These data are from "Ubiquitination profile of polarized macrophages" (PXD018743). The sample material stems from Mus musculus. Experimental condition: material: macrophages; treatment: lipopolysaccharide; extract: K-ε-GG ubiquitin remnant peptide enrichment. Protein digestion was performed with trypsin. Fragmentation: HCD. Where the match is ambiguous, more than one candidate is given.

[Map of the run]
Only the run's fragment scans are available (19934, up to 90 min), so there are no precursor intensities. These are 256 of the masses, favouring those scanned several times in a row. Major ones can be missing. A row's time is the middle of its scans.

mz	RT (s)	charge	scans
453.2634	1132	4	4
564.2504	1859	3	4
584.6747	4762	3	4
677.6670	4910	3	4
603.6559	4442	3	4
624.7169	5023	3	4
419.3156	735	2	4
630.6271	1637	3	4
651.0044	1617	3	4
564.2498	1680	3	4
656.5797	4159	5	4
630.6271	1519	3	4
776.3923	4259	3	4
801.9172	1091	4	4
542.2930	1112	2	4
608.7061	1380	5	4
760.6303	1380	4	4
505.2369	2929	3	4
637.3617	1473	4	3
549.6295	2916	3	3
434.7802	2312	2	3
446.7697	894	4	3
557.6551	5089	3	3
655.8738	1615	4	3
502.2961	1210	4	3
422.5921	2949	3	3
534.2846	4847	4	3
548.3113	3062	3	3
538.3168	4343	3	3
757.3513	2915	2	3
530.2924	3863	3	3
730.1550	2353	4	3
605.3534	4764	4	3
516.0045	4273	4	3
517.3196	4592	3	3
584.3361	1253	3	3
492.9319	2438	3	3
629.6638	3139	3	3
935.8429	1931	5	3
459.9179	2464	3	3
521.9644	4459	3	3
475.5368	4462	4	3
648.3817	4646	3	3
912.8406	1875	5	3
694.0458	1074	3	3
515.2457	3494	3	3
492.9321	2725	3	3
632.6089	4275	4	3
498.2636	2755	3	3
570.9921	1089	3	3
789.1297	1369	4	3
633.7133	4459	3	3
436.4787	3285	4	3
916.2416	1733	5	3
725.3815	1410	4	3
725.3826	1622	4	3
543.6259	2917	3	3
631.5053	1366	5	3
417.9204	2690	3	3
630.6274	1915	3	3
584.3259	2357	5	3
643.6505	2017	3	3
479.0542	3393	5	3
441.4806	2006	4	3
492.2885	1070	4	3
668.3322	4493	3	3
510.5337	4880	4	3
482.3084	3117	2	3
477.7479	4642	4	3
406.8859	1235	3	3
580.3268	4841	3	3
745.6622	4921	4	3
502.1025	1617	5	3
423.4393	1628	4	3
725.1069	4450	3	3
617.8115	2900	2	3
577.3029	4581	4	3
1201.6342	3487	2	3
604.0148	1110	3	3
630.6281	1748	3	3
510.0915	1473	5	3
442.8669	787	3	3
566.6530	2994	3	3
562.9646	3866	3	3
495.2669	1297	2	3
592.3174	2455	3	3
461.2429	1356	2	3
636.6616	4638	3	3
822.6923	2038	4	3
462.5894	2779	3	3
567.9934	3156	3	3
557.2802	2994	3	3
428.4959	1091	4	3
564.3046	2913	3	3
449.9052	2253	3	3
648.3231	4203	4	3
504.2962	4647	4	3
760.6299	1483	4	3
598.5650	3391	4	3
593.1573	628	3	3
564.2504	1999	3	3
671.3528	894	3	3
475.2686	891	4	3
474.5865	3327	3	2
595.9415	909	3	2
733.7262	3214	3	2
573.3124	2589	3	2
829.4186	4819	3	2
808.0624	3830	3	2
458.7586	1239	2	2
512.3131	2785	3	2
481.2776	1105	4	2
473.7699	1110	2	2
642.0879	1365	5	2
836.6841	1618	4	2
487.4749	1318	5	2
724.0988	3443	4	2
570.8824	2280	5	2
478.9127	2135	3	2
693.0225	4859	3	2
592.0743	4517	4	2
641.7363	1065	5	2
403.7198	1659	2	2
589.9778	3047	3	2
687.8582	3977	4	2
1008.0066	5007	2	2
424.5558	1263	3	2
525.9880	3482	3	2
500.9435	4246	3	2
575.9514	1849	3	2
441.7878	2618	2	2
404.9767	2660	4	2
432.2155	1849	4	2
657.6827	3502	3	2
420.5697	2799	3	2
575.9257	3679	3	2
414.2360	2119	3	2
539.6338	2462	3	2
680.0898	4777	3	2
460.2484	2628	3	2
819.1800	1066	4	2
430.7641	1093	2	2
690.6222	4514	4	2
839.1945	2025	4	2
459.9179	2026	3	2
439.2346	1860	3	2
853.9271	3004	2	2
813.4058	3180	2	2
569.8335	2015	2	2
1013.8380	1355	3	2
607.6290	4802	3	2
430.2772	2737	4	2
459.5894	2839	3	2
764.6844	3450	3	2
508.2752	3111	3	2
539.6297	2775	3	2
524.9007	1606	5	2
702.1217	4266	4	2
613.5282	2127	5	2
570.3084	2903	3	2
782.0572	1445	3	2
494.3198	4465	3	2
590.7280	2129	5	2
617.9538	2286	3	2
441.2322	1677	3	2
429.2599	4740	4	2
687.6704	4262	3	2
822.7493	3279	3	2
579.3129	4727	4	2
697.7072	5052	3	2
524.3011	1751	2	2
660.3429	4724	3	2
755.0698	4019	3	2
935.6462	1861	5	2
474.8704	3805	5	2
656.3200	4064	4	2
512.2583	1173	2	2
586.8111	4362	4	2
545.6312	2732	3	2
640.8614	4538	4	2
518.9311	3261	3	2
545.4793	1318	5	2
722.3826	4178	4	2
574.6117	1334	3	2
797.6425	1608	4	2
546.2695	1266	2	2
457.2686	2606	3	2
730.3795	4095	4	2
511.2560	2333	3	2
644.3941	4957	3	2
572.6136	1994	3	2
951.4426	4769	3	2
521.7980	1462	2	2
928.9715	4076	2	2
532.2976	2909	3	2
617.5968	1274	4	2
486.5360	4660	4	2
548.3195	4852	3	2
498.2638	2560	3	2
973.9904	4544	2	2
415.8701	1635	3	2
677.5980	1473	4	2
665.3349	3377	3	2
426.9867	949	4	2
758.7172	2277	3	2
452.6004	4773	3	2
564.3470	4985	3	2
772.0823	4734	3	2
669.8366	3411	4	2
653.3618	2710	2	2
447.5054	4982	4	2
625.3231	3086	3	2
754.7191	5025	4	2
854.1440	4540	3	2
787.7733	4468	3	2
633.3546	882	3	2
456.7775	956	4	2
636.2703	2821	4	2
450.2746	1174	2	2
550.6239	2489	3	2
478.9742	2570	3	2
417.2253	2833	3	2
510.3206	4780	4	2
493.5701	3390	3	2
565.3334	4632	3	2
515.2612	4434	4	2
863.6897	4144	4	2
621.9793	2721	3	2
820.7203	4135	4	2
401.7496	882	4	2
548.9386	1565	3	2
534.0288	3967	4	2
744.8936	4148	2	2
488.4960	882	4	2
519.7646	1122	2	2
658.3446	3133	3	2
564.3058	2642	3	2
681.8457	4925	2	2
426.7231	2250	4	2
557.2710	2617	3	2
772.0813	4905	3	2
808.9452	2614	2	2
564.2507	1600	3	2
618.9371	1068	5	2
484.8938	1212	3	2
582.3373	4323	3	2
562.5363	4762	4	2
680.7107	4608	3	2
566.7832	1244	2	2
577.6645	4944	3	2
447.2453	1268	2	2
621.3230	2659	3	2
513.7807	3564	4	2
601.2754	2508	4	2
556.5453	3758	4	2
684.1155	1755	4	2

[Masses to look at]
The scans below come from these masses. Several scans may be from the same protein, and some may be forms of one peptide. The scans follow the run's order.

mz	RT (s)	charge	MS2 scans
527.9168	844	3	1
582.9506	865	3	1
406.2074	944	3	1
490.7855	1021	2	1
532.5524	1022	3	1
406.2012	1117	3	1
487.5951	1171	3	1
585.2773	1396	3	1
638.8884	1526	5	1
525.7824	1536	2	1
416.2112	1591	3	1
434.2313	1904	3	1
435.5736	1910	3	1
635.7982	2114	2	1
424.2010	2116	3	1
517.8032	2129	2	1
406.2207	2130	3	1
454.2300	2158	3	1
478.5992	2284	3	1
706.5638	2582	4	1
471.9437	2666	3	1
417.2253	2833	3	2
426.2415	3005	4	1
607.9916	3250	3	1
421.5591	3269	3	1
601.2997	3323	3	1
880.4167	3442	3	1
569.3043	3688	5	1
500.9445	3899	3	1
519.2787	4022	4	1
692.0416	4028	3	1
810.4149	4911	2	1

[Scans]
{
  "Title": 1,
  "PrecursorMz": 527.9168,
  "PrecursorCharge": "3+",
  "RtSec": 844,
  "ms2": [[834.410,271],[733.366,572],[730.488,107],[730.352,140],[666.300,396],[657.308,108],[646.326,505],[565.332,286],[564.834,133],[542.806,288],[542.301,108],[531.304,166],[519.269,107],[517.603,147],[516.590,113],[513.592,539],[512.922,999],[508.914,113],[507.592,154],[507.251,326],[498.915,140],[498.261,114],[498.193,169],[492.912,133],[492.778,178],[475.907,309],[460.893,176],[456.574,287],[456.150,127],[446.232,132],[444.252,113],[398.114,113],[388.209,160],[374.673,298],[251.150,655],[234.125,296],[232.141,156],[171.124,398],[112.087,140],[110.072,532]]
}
What each peak is:
ion	m/z
y3+ +K(+114.04)NR	531.304
y4+ +D	646.326
y5+ +S	733.366
y6+ +T	834.410
y11++	666.300
b2+ +LH	251.150
b3+ +H	388.209
b7++	374.673
imm. H	110.072
imm. R-NH3	112.087
Hits:
1) LHHSASDTSDK(+114.04)NR (prob. 0.99)
Protein: Rho GTPase-activating protein 15 (Arhgap15, Q811M1)

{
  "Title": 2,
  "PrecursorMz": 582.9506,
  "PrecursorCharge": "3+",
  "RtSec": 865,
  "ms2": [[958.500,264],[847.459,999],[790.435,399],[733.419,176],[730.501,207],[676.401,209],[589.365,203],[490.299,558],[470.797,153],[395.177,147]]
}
What each peak is:
ion	m/z
y3+ +TK(+114.04)K	490.299
y4+ +V	589.365
y5+ +S	676.401
y6+ +G	733.419
y7+ +G	790.435
y8+ +G	847.459
y9-NH3+	958.500
Hits:
1) ASSHSSQSQGGGSVTK(+114.04)K (prob. 0.85)
2) other (prob. 0.15)
Protein: Prelamin-A/C (Lmna, P48678)

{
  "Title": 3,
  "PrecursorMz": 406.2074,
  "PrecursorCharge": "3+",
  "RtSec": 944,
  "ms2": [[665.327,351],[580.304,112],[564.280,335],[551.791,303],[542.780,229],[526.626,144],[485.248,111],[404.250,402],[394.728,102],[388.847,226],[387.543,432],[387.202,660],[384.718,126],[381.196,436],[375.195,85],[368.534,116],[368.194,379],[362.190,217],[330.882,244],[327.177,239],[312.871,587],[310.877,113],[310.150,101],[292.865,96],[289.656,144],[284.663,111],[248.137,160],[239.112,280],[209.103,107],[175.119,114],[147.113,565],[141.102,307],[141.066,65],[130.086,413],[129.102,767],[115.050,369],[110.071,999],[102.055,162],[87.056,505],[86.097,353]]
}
What each peak is:
ion	m/z
y1+ +K	147.113
y4+ +SGL	404.250
y5+ +C(+57.02)	564.280
y6+ +T	665.327
b2+ +HT	239.112
b3+ +A	310.150
y1-H2O+	129.102
y1-NH3+	130.086
imm. L/I	86.097
imm. H	110.071
Hits:
1) HTAK(+114.04)TC(+57.02)SGLK (prob. 0.99)
Protein: NFAT activation molecule 1 (Nfam1, Q8R4V1)

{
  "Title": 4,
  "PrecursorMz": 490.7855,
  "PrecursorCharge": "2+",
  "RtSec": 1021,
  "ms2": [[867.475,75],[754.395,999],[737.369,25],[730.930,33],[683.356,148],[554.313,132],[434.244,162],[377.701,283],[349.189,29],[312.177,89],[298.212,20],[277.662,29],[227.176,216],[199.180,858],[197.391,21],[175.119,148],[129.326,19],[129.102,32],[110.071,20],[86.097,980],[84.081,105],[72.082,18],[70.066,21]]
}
What each peak is:
ion	m/z
y1+ +R	175.119
y2+ +H	312.177
y3+ +K(+114.04)	554.313
y4+ +E	683.356
y5+ +A	754.395
y5++	377.701
y6+ +I	867.475
y6++	434.244
b2+ +LI	227.176
b3+ +A	298.212
y5-NH3+	737.369
a2+	199.180
imm. L/I	86.097
imm. H	110.071
Hits:
1) LIAEK(+114.04)HR (prob. 0.99)
Protein: Solute carrier family 12 member 7 (Slc12a7, Q9WVL3)

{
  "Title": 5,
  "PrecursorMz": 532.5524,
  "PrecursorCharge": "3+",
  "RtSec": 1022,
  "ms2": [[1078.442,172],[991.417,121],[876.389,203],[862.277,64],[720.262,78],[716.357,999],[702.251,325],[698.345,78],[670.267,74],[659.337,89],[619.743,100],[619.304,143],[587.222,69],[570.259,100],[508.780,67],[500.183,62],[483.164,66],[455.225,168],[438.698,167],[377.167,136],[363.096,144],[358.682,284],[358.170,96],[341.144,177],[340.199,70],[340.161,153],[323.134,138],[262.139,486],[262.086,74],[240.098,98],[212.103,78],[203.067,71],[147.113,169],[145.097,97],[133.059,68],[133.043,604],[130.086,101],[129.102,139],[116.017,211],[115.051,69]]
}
What each peak is:
ion	m/z
y1+ +K	147.113
y2+ +D	262.139
y3+ +D	377.167
y4+ +K(+114.04)	619.304
y5+ +P	716.357
y5++	358.682
y6+ +C(+57.02)	876.389
y6++	438.698
y7+ +D	991.417
y8+ +S	1078.442
y9++ +C(+57.02)	619.743
y10++ +T	670.267
b4+	358.170
b7+ +C(+57.02)SD	720.262
y1-H2O+	129.102
y1-NH3+	130.086
y5-H2O+	698.345
b3-NH3+	240.098
b4-H2O+	340.161
b4-NH3+	341.144
b6-H2O+	587.222
b7-H2O+	702.251
b8-H2O+	862.277
int. SD	203.067
int. TC(+57.02)	262.086
int. PK(+114.04)	340.199
int. C(+57.02)SD	363.096
int. PK(+114.04)D	455.225
imm. C(cam)	133.043
Hits:
1) QGATC(+57.02)SDC(+57.02)PK(+114.04)DDK (prob. 0.99)
Protein: Glioma pathogenesis-related protein 1 (Glipr1, Q9CWG1)

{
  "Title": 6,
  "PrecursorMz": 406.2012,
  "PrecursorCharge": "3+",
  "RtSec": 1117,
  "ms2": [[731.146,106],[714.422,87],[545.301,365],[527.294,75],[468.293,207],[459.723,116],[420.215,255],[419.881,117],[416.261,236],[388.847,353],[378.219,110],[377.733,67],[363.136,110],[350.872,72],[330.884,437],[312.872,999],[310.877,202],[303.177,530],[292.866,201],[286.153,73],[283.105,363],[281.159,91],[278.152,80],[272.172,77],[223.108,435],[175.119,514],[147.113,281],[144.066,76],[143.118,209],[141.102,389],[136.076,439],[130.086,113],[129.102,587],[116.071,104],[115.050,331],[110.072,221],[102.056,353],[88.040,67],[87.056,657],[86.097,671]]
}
What each peak is: no assignments
Hits: unidentified

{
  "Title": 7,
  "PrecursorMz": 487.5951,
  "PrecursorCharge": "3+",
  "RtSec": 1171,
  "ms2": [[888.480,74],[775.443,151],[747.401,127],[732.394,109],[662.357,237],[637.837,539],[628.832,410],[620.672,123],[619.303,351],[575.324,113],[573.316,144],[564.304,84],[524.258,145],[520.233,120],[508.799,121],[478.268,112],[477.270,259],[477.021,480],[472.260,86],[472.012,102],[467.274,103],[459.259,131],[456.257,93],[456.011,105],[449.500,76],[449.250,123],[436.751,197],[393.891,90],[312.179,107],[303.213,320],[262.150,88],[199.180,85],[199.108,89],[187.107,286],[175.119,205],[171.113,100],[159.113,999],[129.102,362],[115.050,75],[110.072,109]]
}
What each peak is:
ion	m/z
y1+ +R	175.119
y2+ +K	303.213
y6+	888.480
y7++ +K	508.799
y8++ +E	573.316
y9++ +E	637.837
b2+ +SV	187.107
y9-H2O++	628.832
a2+	159.113
Hits:
1) SVEEKDLK(+114.04)DKR (prob. 0.90)
2) SVEEK(+114.04)DLKDKR (prob. 0.05)
The doubt is over which residue is modified.
Protein: Ubiquitin carboxyl-terminal hydrolase 24 (Usp24, B1AY13)

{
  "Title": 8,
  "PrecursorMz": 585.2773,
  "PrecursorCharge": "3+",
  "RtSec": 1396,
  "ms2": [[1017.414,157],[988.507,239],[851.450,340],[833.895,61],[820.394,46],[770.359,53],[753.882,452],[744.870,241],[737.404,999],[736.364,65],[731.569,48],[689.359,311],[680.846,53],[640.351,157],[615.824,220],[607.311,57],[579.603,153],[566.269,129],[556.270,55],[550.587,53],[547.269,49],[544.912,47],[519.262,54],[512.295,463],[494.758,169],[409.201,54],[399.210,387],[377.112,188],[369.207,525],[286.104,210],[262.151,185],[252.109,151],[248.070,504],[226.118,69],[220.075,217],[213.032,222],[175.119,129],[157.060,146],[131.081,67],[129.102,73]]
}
What each peak is:
ion	m/z
y1+ +R	175.119
y2+ +S	262.151
y3+ +H	399.210
y4+ +L	512.295
y5+ +Q	640.351
y6+ +P	737.404
y6++	369.207
y7+ +N	851.450
y8+ +H	988.507
y8++	494.758
y9++ +K(+114.04)	615.824
y10++ +F	689.359
y11++ +E	753.882
y12++ +C(+57.02)	833.895
y12+++	556.270
b2+ +SC(+57.02)	248.070
b3+ +E	377.112
b7+	1017.414
y9-NH3++	607.311
y10-NH3++	680.846
y11-H2O++	744.870
a2+	220.075
parent-NH3+++	579.603
int. PQ	226.118
int. HN	252.109
Hits:
1) SC(+57.02)EFK(+114.04)HNPQLHSR (prob. 0.99)
Protein: Glioma pathogenesis-related protein 1 (Glipr1, Q9CWG1)

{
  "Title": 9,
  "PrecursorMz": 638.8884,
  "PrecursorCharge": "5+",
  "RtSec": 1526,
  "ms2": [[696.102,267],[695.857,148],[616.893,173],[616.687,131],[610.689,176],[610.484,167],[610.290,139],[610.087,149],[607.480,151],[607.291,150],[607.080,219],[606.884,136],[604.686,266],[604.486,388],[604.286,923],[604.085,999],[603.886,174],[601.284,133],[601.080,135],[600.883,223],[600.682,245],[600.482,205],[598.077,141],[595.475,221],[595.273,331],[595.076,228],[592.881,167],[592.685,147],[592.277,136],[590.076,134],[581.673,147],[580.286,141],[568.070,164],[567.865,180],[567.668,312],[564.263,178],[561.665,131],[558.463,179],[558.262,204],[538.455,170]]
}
What each peak is: no assignments
Hits: no peptide assigned

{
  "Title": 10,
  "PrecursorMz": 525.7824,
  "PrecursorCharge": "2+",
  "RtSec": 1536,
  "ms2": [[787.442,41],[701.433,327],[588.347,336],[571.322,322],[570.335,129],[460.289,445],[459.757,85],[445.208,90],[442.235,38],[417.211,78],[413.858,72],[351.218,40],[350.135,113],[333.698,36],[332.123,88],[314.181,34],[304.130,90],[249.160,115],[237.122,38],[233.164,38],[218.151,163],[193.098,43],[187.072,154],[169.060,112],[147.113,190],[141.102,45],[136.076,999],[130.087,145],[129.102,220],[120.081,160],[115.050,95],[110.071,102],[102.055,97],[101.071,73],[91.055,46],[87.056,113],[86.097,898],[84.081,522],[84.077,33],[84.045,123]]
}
What each peak is:
ion	m/z
y1+ +K	147.113
y2+ +A	218.151
y3+ +K(+114.04)	460.289
y4+ +Q	588.347
y5+ +L	701.433
y5++	351.218
b2+ +EG	187.072
b3+ +Y	350.135
b6++ +LQK(+114.04)	417.211
y1-H2O+	129.102
y1-NH3+	130.087
y4-H2O+	570.335
y4-NH3+	571.322
b2-H2O+	169.060
b3-H2O+	332.123
b4-H2O+	445.208
a1+	102.055
int. K(+114.04)A	314.181
imm. E-H2O	84.045
imm. K-NH3	84.081
imm. L/I	86.097
imm. Q	101.071
imm. Y	136.076
Hits:
1) EGYLQK(+114.04)AK (prob. 0.99)
Protein: Rho GTPase-activating protein 15 (Arhgap15, Q811M1)

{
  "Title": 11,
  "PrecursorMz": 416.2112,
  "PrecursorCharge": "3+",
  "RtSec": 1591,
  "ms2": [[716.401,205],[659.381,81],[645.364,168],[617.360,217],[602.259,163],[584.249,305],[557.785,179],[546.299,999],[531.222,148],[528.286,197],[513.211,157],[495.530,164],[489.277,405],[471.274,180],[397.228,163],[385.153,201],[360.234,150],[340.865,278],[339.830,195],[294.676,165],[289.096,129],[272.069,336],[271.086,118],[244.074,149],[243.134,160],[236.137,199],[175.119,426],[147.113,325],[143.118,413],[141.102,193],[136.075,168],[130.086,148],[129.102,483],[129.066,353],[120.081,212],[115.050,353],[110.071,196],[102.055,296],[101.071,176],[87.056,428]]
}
What each peak is:
ion	m/z
y1+ +R	175.119
y3+ +EK(+114.04)	546.299
y4+ +V	645.364
y5+ +A	716.401
b2+ +QC(+57.02)	289.096
b4+ +IE	531.222
b5+ +A	602.259
y3-H2O+	528.286
b2-H2O+	271.086
b2-NH3+	272.069
b3-NH3+	385.153
b4-H2O+	513.211
b5-H2O+	584.249
a1+	101.071
imm. E	102.055
Hits:
1) QC(+57.02)IEAVEK(+114.04)R (prob. 0.99)
Protein: Rho GTPase-activating protein 15 (Arhgap15, Q811M1)

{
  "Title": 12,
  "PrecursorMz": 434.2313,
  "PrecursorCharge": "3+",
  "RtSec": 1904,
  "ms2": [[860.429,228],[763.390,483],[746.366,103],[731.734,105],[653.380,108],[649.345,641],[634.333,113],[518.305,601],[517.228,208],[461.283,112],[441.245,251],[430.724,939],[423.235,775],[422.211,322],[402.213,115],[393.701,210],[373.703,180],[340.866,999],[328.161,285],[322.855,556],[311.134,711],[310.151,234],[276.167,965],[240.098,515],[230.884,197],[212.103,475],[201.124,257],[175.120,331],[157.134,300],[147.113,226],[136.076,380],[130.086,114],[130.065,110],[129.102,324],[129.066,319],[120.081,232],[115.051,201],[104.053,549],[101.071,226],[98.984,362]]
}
What each peak is:
ion	m/z
y1+ +R	175.120
y2+ +T	276.167
y3+ +K(+114.04)	518.305
y4+ +M	649.345
y5+ +N	763.390
y6++ +P	430.724
b3+ +QQA	328.161
b4+ +L	441.245
y5-NH3+	746.366
y6-NH3++	422.211
b2-NH3+	240.098
b3-H2O+	310.151
b3-NH3+	311.134
b4-H2O+	423.235
b6-H2O+	634.333
a1+	101.071
int. PN	212.103
imm. M	104.053
Hits:
1) QQALPNMK(+114.04)TR (prob. 0.99)
Protein: Rho GTPase-activating protein 15 (Arhgap15, Q811M1)

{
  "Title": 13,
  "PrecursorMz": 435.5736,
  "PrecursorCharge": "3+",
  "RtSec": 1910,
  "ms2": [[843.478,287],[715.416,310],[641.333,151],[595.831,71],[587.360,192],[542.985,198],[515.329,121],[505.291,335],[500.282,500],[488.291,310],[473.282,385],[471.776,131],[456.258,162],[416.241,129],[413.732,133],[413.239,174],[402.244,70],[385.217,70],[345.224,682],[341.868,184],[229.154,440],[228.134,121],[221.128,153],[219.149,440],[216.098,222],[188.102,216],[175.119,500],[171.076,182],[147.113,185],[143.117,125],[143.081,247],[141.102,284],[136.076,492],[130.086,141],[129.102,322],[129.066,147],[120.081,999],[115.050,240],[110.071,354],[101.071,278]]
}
What each peak is:
ion	m/z
y1+ +R	175.119
y3+ +GI	345.224
y4+ +Q	473.282
y5+ +K(+114.04)	715.416
y6+ +Q	843.478
y7++ +V	471.776
y9++ +TF	595.831
b2+ +NT	216.098
y4-NH3+	456.258
y6-NH3++	413.732
a2+	188.102
imm. Q	101.071
imm. F	120.081
Hits:
1) NTFVQK(+114.04)QGIR (prob. 0.99)
Protein: Ubiquitin carboxyl-terminal hydrolase 24 (Usp24, B1AY13)

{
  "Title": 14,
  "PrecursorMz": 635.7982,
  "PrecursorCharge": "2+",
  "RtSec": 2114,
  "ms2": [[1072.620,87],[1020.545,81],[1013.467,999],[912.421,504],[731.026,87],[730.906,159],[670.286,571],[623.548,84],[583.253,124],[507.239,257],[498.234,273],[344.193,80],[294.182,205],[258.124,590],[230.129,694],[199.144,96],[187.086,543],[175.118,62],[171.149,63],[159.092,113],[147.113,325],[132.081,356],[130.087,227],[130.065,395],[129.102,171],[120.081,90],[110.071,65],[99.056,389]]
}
What each peak is:
ion	m/z
y1+ +K	147.113
y2+ +F	294.182
y4+ +C(+57.02)E	583.253
y5+ +S	670.286
y6+ +K(+114.04)	912.421
y7+ +T	1013.467
y7++	507.239
b2+ +AW	258.124
y1-H2O+	129.102
y1-NH3+	130.087
y7-H2O++	498.234
a2+	230.129
int. TK(+114.04)	344.193
imm. F	120.081
imm. W	159.092
Hits:
1) AWTK(+114.04)SC(+57.02)EFK (prob. 0.99)
Protein: Glioma pathogenesis-related protein 1 (Glipr1, Q9CWG1)

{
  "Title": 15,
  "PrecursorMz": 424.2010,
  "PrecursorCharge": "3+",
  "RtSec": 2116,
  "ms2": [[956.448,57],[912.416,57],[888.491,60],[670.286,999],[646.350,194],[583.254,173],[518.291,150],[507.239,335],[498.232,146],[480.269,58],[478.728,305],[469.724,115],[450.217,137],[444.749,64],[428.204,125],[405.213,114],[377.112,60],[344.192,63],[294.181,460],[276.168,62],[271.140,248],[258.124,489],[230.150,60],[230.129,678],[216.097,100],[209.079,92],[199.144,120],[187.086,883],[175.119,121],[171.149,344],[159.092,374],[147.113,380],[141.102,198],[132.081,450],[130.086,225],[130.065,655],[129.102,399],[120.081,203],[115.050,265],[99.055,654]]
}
The same neutral mass as scan 14, at another charge and at about the same time. The peaks in common include scan 14's b2+, y1+, y2+, y4+, y5+, y6+ and y7++.
What each peak is:
ion	m/z
y1+ +K	147.113
y2+ +F	294.181
y4+ +C(+57.02)E	583.254
y5+ +S	670.286
y6+ +K(+114.04)	912.416
y7++ +T	507.239
b2+ +AW	258.124
y1-H2O+	129.102
y1-NH3+	130.086
y2-H2O+	276.168
y3-H2O+	405.213
y7-H2O++	498.232
a2+	230.129
int. TK(+114.04)	344.192
int. SC(+57.02)E	377.112
imm. F	120.081
imm. W	159.092
Hits:
1) AWTK(+114.04)SC(+57.02)EFK (prob. 0.99)
Protein: Glioma pathogenesis-related protein 1 (Glipr1, Q9CWG1)

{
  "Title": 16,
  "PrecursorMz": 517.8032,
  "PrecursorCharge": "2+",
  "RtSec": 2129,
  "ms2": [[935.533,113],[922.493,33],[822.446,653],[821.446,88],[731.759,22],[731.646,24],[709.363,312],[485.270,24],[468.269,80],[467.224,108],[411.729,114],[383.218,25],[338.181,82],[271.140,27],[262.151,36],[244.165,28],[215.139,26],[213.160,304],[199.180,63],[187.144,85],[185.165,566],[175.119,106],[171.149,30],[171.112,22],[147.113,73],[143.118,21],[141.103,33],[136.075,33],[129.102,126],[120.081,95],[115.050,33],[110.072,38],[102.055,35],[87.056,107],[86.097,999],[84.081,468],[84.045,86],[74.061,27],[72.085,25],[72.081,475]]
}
What each peak is:
ion	m/z
y1+ +R	175.119
y2+ +Y	338.181
y3+ +E	467.224
y4+ +K(+114.04)	709.363
y5+ +L	822.446
y5++	411.729
y6+ +L	935.533
y6++	468.269
b2+ +VL	213.160
a2+	185.165
int. LK(+114.04)E	485.270
imm. V	72.081
imm. E-H2O	84.045
imm. L/I	86.097
imm. E	102.055
imm. Y	136.075
Hits:
1) VLLK(+114.04)EYR (prob. 0.95)
Protein: Phosphatidylinositol transfer protein alpha isoform (Pitpna, P53810)

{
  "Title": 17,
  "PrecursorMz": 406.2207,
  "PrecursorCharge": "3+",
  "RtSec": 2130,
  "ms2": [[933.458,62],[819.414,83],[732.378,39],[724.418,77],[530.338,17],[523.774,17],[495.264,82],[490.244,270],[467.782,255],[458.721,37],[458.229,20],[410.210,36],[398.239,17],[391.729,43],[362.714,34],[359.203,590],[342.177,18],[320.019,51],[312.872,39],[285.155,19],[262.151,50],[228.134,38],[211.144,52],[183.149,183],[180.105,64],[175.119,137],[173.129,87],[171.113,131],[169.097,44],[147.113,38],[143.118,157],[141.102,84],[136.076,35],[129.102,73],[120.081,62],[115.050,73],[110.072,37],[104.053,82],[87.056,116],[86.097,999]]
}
What each peak is:
ion	m/z
y1+ +R	175.119
y2+ +S	262.151
y3+ +P	359.203
y3++	180.105
y4+ +M	490.244
y5+ +K(+114.04)	732.378
y6+ +S	819.414
y6++	410.210
y7+ +N	933.458
y8++ +L	523.774
b2+ +IG	171.113
b4+ +LN	398.239
y3-NH3+	342.177
y7-H2O++	458.229
y7-NH3++	458.721
a2+	143.118
int. LN	228.134
int. GLN	285.155
imm. L/I	86.097
imm. N	87.056
imm. M	104.053
Hits:
1) IGLNSK(+114.04)MPSR (prob. 0.99)
Protein: Pre-mRNA-processing-splicing factor 8 (Prpf8, Q99PV0)

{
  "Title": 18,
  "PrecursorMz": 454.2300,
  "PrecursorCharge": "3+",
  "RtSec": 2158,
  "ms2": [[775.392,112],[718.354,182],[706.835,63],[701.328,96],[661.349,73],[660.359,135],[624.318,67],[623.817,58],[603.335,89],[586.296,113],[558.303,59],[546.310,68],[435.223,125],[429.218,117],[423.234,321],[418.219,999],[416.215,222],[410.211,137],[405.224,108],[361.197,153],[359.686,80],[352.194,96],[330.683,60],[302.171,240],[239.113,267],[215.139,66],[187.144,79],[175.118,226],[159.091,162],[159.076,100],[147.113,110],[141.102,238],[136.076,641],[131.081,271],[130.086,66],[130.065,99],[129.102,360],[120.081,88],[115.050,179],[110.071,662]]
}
What each peak is:
ion	m/z
y1+ +R	175.118
y2+ +W	361.197
y3+ +G	418.219
y4+ +K(+114.04)	660.359
y4++	330.683
y5+ +D	775.392
b2+ +HT	239.113
b3+ +L	352.194
b4+ +A	423.234
b5+ +Y	586.296
b6+ +D	701.328
b4-H2O+	405.224
a5+	558.303
int. TL-CO	187.144
int. TL	215.139
imm. H	110.071
imm. Y	136.076
imm. W	159.091
Hits:
1) HTLAYDK(+114.04)GWR (prob. 0.99)
Protein: Pre-mRNA-processing-splicing factor 8 (Prpf8, Q99PV0)

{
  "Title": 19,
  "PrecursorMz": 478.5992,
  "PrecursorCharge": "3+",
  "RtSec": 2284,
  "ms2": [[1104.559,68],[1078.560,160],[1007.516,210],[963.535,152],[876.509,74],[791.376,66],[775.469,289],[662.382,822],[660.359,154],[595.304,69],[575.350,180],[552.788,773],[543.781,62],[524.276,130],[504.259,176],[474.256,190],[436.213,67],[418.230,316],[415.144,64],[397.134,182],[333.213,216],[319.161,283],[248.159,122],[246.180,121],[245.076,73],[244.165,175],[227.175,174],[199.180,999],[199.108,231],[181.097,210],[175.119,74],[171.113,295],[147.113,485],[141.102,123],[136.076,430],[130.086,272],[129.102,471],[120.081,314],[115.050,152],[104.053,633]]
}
What each peak is:
ion	m/z
y1+ +K	147.113
y2+ +V	246.180
y3+ +S	333.213
y4+ +K(+114.04)	575.350
y5+ +S	662.382
y6+ +L	775.469
y7+ +T	876.509
y8+ +S	963.535
y9+ +D	1078.560
b2+ +LI	227.175
y1-H2O+	129.102
y1-NH3+	130.086
y10-H2O++	595.304
a2+	199.180
Hits:
1) LIEDSTLSK(+114.04)SVK (prob. 0.99)
Protein: Ubiquitin carboxyl-terminal hydrolase 24 (Usp24, B1AY13)

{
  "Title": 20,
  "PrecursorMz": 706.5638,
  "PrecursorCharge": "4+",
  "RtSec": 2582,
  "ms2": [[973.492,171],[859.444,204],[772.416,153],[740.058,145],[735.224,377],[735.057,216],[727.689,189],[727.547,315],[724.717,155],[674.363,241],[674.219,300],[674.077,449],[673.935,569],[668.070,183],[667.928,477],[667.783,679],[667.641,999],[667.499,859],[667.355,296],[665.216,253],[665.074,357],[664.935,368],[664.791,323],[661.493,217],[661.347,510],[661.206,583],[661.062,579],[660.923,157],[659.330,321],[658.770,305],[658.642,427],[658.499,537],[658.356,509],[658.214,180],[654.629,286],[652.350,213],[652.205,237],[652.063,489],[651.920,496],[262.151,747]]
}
What each peak is:
ion	m/z
y5+	659.330
y6+ +L	772.416
y7+ +S	859.444
y8+ +N	973.492
Hits:
1) QGATC(+57.02)SDC(+57.02)PKDDK(+114.04)C(+57.02)LNSLC(+57.02)INPR (prob. 0.35)
2) QGATC(+57.02)SDC(+57.02)PK(+114.04)DDKC(+57.02)LNSLC(+57.02)INPR (prob. 0.25)
3) other (prob. 0.40)
The doubt is over which residue is modified.
Protein: Glioma pathogenesis-related protein 1 (Glipr1, Q9CWG1), if the peptide is right

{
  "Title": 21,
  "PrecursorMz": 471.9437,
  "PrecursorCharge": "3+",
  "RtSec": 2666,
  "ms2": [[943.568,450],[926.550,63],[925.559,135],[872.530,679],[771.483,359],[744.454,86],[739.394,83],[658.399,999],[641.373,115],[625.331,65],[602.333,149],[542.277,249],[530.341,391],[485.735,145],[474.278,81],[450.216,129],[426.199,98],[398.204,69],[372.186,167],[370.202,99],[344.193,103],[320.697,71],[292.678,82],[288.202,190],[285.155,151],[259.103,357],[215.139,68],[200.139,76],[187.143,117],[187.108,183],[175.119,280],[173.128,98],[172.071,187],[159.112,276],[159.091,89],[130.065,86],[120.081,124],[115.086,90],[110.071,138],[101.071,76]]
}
What each peak is:
ion	m/z
y1+ +R	175.119
y2+ +L	288.202
y3+ +K(+114.04)	530.341
y4+ +Q	658.399
y5+ +I	771.483
y6+ +T	872.530
y7+ +A	943.568
b2+ +VS	187.108
y4-NH3+	641.373
y7-H2O+	925.559
y7-NH3+	926.550
b7-H2O+	625.331
b8-NH3+	739.394
a2+	159.112
int. GN	172.071
int. TI-CO	187.143
int. TI	215.139
int. SGN	259.103
int. GNL	285.155
int. SGNL	372.186
imm. Q	101.071
Hits:
1) VSGNLATIQK(+114.04)LR (prob. 0.99)
Protein: Rho GTPase-activating protein 15 (Arhgap15, Q811M1)

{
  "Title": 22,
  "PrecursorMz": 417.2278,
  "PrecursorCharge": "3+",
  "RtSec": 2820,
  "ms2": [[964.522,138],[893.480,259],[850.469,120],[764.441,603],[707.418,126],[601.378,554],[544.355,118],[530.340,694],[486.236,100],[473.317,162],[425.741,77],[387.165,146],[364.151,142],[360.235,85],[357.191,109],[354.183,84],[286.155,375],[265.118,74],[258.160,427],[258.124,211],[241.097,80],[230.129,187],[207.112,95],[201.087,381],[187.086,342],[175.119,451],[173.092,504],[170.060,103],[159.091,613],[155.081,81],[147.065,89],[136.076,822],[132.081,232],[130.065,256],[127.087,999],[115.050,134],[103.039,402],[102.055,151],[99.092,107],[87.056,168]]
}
What each peak is:
ion	m/z
y1+ +R	175.119
y3+ +LK(+114.04)	530.340
y4+ +A	601.378
y5+ +Y	764.441
y6+ +E	893.480
y7+ +A	964.522
b2+ +VW	286.155
b3+ +A	357.191
b4+ +E	486.236
a2+	258.160
int. AE-CO	173.092
int. AE	201.087
int. WA-CO	230.129
int. WA	258.124
int. AEY	364.151
int. WAE	387.165
imm. E	102.055
imm. Y	136.076
imm. W	159.091
Hits:
1) VWAEYALK(+114.04)R (prob. 0.99)
Protein: Pre-mRNA-processing-splicing factor 8 (Prpf8, Q99PV0)

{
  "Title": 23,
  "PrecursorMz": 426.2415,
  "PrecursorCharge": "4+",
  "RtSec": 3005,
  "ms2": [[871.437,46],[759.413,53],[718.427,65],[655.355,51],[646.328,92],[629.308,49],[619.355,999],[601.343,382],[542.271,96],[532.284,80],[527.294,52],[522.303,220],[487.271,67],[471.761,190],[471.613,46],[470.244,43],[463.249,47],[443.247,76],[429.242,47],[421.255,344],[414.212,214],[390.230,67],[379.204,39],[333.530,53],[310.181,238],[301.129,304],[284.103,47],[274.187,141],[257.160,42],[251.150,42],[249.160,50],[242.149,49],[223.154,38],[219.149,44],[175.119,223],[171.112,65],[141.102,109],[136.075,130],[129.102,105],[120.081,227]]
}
What each peak is:
ion	m/z
y1+ +R	175.119
y2+ +V	274.187
y3+ +F	421.255
y4+ +T	522.303
y5+ +P	619.355
y5++	310.181
y6+ +V	718.427
b3+ +IYH	414.212
b4+ +L	527.294
b5+ +Q	655.355
y2-NH3+	257.160
y5-H2O+	601.343
a2+	249.160
int. HL-CO	223.154
int. LQ	242.149
int. HL	251.150
int. YH	301.129
int. SK(+114.04)V	429.242
int. YHLQ	542.271
imm. F	120.081
imm. Y	136.075
Hits:
1) IYHLQSK(+114.04)VPTFVR (prob. 0.99)
Protein: Phosphatidylinositol transfer protein alpha isoform (Pitpna, P53810)

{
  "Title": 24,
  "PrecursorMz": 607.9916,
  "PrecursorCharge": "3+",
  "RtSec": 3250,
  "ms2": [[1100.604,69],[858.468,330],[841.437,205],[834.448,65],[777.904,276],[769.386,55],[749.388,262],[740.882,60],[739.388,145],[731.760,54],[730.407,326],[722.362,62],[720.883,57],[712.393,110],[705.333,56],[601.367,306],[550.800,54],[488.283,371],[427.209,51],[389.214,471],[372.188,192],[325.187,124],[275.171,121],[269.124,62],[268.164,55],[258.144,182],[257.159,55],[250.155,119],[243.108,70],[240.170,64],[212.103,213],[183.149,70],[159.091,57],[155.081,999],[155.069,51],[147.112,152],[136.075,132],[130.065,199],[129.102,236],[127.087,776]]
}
What each peak is:
ion	m/z
y1+ +K	147.112
y2+ +Q	275.171
y3+ +N	389.214
y4+ +V	488.283
y5+ +L	601.367
y6+ +E	730.407
y7+ +Q	858.468
y8+ +K(+114.04)	1100.604
y8++	550.800
y11++ +PNW	749.388
y12++ +G	777.904
y13++ +L	834.448
b2+ +GP	155.081
b3+ +L	268.164
b4+ +G	325.187
b7+ +PNW	722.362
y1-H2O+	129.102
y2-H2O+	257.159
y2-NH3+	258.144
y3-NH3+	372.188
y6-H2O+	712.393
y7-NH3+	841.437
y11-NH3++	740.882
y12-NH3++	769.386
b3-H2O+	250.155
b7-NH3+	705.333
a2+	127.087
a3+	240.170
int. PN	212.103
int. NQ	243.108
int. GPN	269.124
imm. W	159.091
Hits:
1) GPLGPNWK(+114.04)QELVNQK (prob. 0.99)
Protein: Phosphatidylinositol transfer protein alpha isoform (Pitpna, P53810)

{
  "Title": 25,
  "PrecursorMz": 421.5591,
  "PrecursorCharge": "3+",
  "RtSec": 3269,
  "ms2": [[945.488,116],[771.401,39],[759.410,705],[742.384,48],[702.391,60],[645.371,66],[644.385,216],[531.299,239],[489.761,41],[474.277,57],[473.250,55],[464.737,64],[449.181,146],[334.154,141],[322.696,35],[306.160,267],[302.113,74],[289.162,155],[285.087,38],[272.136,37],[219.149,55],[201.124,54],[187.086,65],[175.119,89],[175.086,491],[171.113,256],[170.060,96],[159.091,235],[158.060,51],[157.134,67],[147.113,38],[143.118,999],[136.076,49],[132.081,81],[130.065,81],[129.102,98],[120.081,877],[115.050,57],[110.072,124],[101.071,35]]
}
What each peak is:
ion	m/z
y1+ +R	175.119
y2+ +N	289.162
y3+ +K(+114.04)	531.299
y4+ +I	644.385
y4++	322.696
y5+ +D	759.410
y6+ +W	945.488
y6++	473.250
b2+ +AV	171.113
y2-NH3+	272.136
y5-NH3+	742.384
y6-NH3++	464.737
a2+	143.118
int. WD	302.113
int. FW-CO	306.160
int. FW	334.154
int. FWD	449.181
imm. F	120.081
imm. W	159.091
Hits:
1) AVFWDIK(+114.04)NR (prob. 0.99)
Protein: Pre-mRNA-processing-splicing factor 8 (Prpf8, Q99PV0)

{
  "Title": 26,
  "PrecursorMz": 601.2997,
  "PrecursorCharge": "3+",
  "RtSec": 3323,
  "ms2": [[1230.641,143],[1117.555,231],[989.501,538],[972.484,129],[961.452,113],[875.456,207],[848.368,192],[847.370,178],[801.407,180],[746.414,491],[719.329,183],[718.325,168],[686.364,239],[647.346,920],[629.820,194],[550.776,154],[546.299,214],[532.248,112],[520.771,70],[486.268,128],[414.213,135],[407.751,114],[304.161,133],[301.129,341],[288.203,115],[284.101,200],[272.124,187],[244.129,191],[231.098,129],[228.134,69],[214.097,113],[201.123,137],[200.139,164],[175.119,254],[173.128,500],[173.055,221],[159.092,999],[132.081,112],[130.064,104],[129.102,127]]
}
What each peak is:
ion	m/z
y1+ +R	175.119
y2+ +E	304.161
y3+ +K(+114.04)	546.299
y4+ +T	647.346
y5+ +V	746.414
y6+ +E	875.456
y7+ +N	989.501
y8+ +Q	1117.555
y9+ +L	1230.641
b2+ +DG	173.055
b3+ +V	272.124
a3+	244.129
int. VT-CO	173.128
int. NL-CO	200.139
int. VT	201.123
int. NL	228.134
int. WN	301.129
int. WNL	414.213
imm. W	159.092
Hits:
1) DGVWNLQNEVTK(+114.04)ER (prob. 0.99)
Protein: Pre-mRNA-processing-splicing factor 8 (Prpf8, Q99PV0)

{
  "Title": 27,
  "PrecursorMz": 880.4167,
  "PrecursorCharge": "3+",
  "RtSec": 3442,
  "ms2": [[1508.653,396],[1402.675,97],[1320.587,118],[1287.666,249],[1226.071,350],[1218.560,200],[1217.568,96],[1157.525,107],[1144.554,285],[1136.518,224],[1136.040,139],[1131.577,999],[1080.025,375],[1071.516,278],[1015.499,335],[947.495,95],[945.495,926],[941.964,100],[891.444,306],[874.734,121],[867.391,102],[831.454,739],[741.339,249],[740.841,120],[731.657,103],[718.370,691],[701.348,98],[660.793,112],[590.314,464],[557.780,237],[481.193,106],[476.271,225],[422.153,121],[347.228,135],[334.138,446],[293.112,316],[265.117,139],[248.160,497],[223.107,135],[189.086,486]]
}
What each peak is:
ion	m/z
y2+ +TK	248.160
y3+ +V	347.228
y4+ +E	476.271
y5+ +N	590.314
y6+ +Q	718.370
y7+ +L	831.454
y8+ +N	945.495
y9+ +W	1131.577
y11+ +GV	1287.666
y12+ +D	1402.675
y14++ +HK(+114.04)	891.444
y15++ +T	941.964
y16++ +F	1015.499
y17++ +E	1080.025
y18++ +E	1144.554
y19++ +Y	1226.071
b2+ +TS	189.086
b4+ +YE	481.193
b12+	1508.653
y6-NH3+	701.348
y9-NH3++	557.780
y17-NH3++	1071.516
y18-NH3++	1136.040
y19-NH3++	1217.568
b3-H2O+	334.138
parent-NH3+++	874.734
int. YE-CO	265.117
int. YE	293.112
int. YEE	422.153
Hits:
1) TSYEEFTHK(+114.04)DGVWNLQNEVTK (prob. 0.99)
Protein: Pre-mRNA-processing-splicing factor 8 (Prpf8, Q99PV0)

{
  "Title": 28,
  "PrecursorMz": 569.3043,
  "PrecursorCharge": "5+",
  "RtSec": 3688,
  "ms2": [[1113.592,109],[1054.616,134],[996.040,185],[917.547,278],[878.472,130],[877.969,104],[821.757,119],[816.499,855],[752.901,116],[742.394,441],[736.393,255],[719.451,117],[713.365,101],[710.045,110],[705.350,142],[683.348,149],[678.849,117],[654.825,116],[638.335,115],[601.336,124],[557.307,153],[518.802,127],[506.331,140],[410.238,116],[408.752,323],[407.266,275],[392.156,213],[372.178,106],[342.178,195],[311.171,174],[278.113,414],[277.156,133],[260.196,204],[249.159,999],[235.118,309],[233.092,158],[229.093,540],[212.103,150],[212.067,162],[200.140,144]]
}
What each peak is:
ion	m/z
y2+ +IK	260.196
y3+ +F	407.266
y4+ +V	506.331
y6+ +NV	719.451
y7+ +P	816.499
y7++	408.752
y8+ +T	917.547
y9+ +H	1054.616
y12++ +TWY	752.901
y14++ +HL	877.969
y16++ +HV	996.040
y17+++ +H	710.045
y18+++ +P	742.394
b2+ +LY	277.156
y9-H2O++	518.802
a2+	249.159
int. PN	212.103
int. NN	229.093
int. PH	235.118
int. YN	278.113
int. PNV	311.171
int. NNL	342.178
int. PHH	372.178
int. YNN	392.156
int. PNVV	410.238
int. PNVVF	557.307
y14++ isotope	878.472
Hits:
1) LYNNLPHHVHLTWYHTPNVVFIK (prob. 0.99)
Protein: Pre-mRNA-processing-splicing factor 8 (Prpf8, Q99PV0)

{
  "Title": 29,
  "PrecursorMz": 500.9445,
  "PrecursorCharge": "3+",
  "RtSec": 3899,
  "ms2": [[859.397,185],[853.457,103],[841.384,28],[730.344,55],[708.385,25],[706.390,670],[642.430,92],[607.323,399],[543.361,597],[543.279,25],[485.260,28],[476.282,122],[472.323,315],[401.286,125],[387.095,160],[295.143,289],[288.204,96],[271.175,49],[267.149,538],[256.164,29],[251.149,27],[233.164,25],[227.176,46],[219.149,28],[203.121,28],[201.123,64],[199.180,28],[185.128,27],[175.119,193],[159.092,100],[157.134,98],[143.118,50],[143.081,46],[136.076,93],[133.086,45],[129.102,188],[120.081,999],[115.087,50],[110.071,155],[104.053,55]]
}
What each peak is:
ion	m/z
y1+ +R	175.119
y2+ +I	288.204
y3+ +L	401.286
y4+ +A	472.323
y5+ +A	543.361
y6+ +V	642.430
b5+	730.344
b6+ +E	859.397
b10++	607.323
y2-NH3+	271.175
b6-H2O+	841.384
int. AAL	256.164
imm. W	159.092
Hits:
1) WK(+114.04)TAEEVAALIR (prob. 0.99)
Protein: Pre-mRNA-processing-splicing factor 8 (Prpf8, Q99PV0)

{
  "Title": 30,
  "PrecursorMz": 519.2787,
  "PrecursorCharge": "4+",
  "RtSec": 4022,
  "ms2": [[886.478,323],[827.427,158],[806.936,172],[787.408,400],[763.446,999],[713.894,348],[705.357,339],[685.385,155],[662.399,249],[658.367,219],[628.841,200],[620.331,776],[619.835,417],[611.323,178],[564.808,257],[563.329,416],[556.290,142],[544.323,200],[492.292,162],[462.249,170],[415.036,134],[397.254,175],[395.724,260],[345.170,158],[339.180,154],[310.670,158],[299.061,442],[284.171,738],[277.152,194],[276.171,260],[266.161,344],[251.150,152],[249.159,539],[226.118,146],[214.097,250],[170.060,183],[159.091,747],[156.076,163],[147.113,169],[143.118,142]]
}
What each peak is:
ion	m/z
y1+ +K	147.113
y2+ +H	284.171
y3+ +I	397.254
y4+ +F	544.323
y5+ +N	658.367
y6+ +E	787.408
y7+ +V	886.478
y9++ +NK	564.808
y10++ +Q	628.841
y11++ +L	685.385
y12++ +G	713.894
y13++ +W	806.936
b2+ +FK	276.171
b3+ +W	462.249
b5+ +WG	705.357
y2-H2O+	266.161
y10-H2O++	619.835
y10-NH3++	620.331
int. IH	251.150
imm. W	159.091
Hits:
1) FKWWGLQNKVENFIHK (prob. 0.99)
Protein: Phosphatidylinositol transfer protein alpha isoform (Pitpna, P53810)

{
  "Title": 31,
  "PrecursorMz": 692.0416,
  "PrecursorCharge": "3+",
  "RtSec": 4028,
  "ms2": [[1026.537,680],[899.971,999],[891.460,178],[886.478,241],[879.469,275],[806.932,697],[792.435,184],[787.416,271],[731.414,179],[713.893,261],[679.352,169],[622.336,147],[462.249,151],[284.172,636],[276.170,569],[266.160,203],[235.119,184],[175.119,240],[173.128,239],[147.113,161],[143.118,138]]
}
Same neutral mass as scan 30, in a different charge state and at about the same time. The peaks in common include that scan's b2+, b3+, y1+, y2+, y7+, y12++ and y13++.
What each peak is:
ion	m/z
y1+ +K	147.113
y2+ +H	284.172
y7+	886.478
y12++	713.893
y13++ +W	806.932
y14++ +W	899.971
b2+ +FK	276.170
b3+ +W	462.249
y2-H2O+	266.160
y14-NH3++	891.460
Hits:
1) FKWWGLQNKVENFIHK (prob. 0.90)
Protein: Phosphatidylinositol transfer protein alpha isoform (Pitpna, P53810)

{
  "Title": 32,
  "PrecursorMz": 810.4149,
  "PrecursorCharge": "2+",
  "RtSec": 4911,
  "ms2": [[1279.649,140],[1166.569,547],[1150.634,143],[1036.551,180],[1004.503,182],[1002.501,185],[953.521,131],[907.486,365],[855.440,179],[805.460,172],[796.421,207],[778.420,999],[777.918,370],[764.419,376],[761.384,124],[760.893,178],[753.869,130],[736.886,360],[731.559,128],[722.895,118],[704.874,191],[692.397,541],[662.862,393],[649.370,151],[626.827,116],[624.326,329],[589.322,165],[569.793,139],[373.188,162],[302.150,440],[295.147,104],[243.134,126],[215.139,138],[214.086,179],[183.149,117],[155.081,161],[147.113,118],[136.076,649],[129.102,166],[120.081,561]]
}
What each peak is: no assignments
Hits: unknown

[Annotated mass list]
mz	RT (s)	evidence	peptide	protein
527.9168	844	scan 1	LHHSASDTSDK(+114.04)NR	Arhgap15
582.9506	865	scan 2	ASSHSSQSQGGGSVTK(+114.04)K	Lmna
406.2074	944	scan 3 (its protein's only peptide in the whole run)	HTAK(+114.04)TC(+57.02)SGLK	Nfam1 (rests on one peptide)
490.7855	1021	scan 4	LIAEK(+114.04)HR	Slc12a7
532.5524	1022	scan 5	QGATC(+57.02)SDC(+57.02)PK(+114.04)DDK	Glipr1
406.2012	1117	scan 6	no label	-
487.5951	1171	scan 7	SVEEKDLK(+114.04)DKR (site uncertain)	Usp24
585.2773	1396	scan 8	SC(+57.02)EFK(+114.04)HNPQLHSR	Glipr1
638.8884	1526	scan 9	no label	-
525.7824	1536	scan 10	EGYLQK(+114.04)AK	Arhgap15
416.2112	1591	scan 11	QC(+57.02)IEAVEK(+114.04)R	Arhgap15
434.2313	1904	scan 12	QQALPNMK(+114.04)TR	Arhgap15
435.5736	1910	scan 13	NTFVQK(+114.04)QGIR	Usp24
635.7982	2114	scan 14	AWTK(+114.04)SC(+57.02)EFK	Glipr1
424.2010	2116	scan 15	AWTK(+114.04)SC(+57.02)EFK	Glipr1
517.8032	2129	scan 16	VLLK(+114.04)EYR	Pitpna
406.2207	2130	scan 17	IGLNSK(+114.04)MPSR	Prpf8
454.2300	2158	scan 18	HTLAYDK(+114.04)GWR	Prpf8
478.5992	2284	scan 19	LIEDSTLSK(+114.04)SVK	Usp24
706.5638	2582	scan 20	QGATC(+57.02)SDC(+57.02)PKDDK(+114.04)C(+57.02)LNSLC(+57.02)INPR (only a guess)	Glipr1, if the peptide is right
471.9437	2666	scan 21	VSGNLATIQK(+114.04)LR	Arhgap15
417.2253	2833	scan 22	VWAEYALK(+114.04)R	Prpf8
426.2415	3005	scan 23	IYHLQSK(+114.04)VPTFVR	Pitpna
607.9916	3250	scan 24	GPLGPNWK(+114.04)QELVNQK	Pitpna
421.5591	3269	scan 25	AVFWDIK(+114.04)NR	Prpf8
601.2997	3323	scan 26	DGVWNLQNEVTK(+114.04)ER	Prpf8
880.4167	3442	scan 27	TSYEEFTHK(+114.04)DGVWNLQNEVTK	Prpf8
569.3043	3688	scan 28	LYNNLPHHVHLTWYHTPNVVFIK	Prpf8
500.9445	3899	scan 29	WK(+114.04)TAEEVAALIR	Prpf8
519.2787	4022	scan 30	FKWWGLQNKVENFIHK	Pitpna
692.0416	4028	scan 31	FKWWGLQNKVENFIHK	Pitpna
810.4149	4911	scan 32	no label	-

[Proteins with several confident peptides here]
- Scans 1, 10, 11, 12 and 21: 5 peptides of Rho GTPase-activating protein 15 (Arhgap15, Q811M1). These scans cover residues 91-98, 130-139, 244-256, 306-314 and 324-335 of its 481 residues.
- Scans 5, 8, 14 and 15: 3 peptides of Glioma pathogenesis-related protein 1 (Glipr1, Q9CWG1). These scans cover residues 70-86 and 177-189 of its 255 residues. Scan 20 may belong here too.
- Scans 7, 13 and 19: 3 peptides of Ubiquitin carboxyl-terminal hydrolase 24 (Usp24, B1AY13). These scans cover residues 344-354, 410-421 and 2286-2295 of its 2617 residues.
- Scans 16, 23, 24, 30 and 31: 4 peptides of Phosphatidylinositol transfer protein alpha isoform (Pitpna, P53810). These scans cover residues 2-8, 62-74, 172-186 and 201-216 of its 271 residues.
- Scans 17, 18, 22, 25, 26, 27, 28 and 29: 8 peptides of Pre-mRNA-processing-splicing factor 8 (Prpf8, Q99PV0). These scans cover residues 319-341, 1152-1160, 1202-1224, 1301-1310, 1385-1393, 1428-1437 and 1839-1850 of its 2335 residues.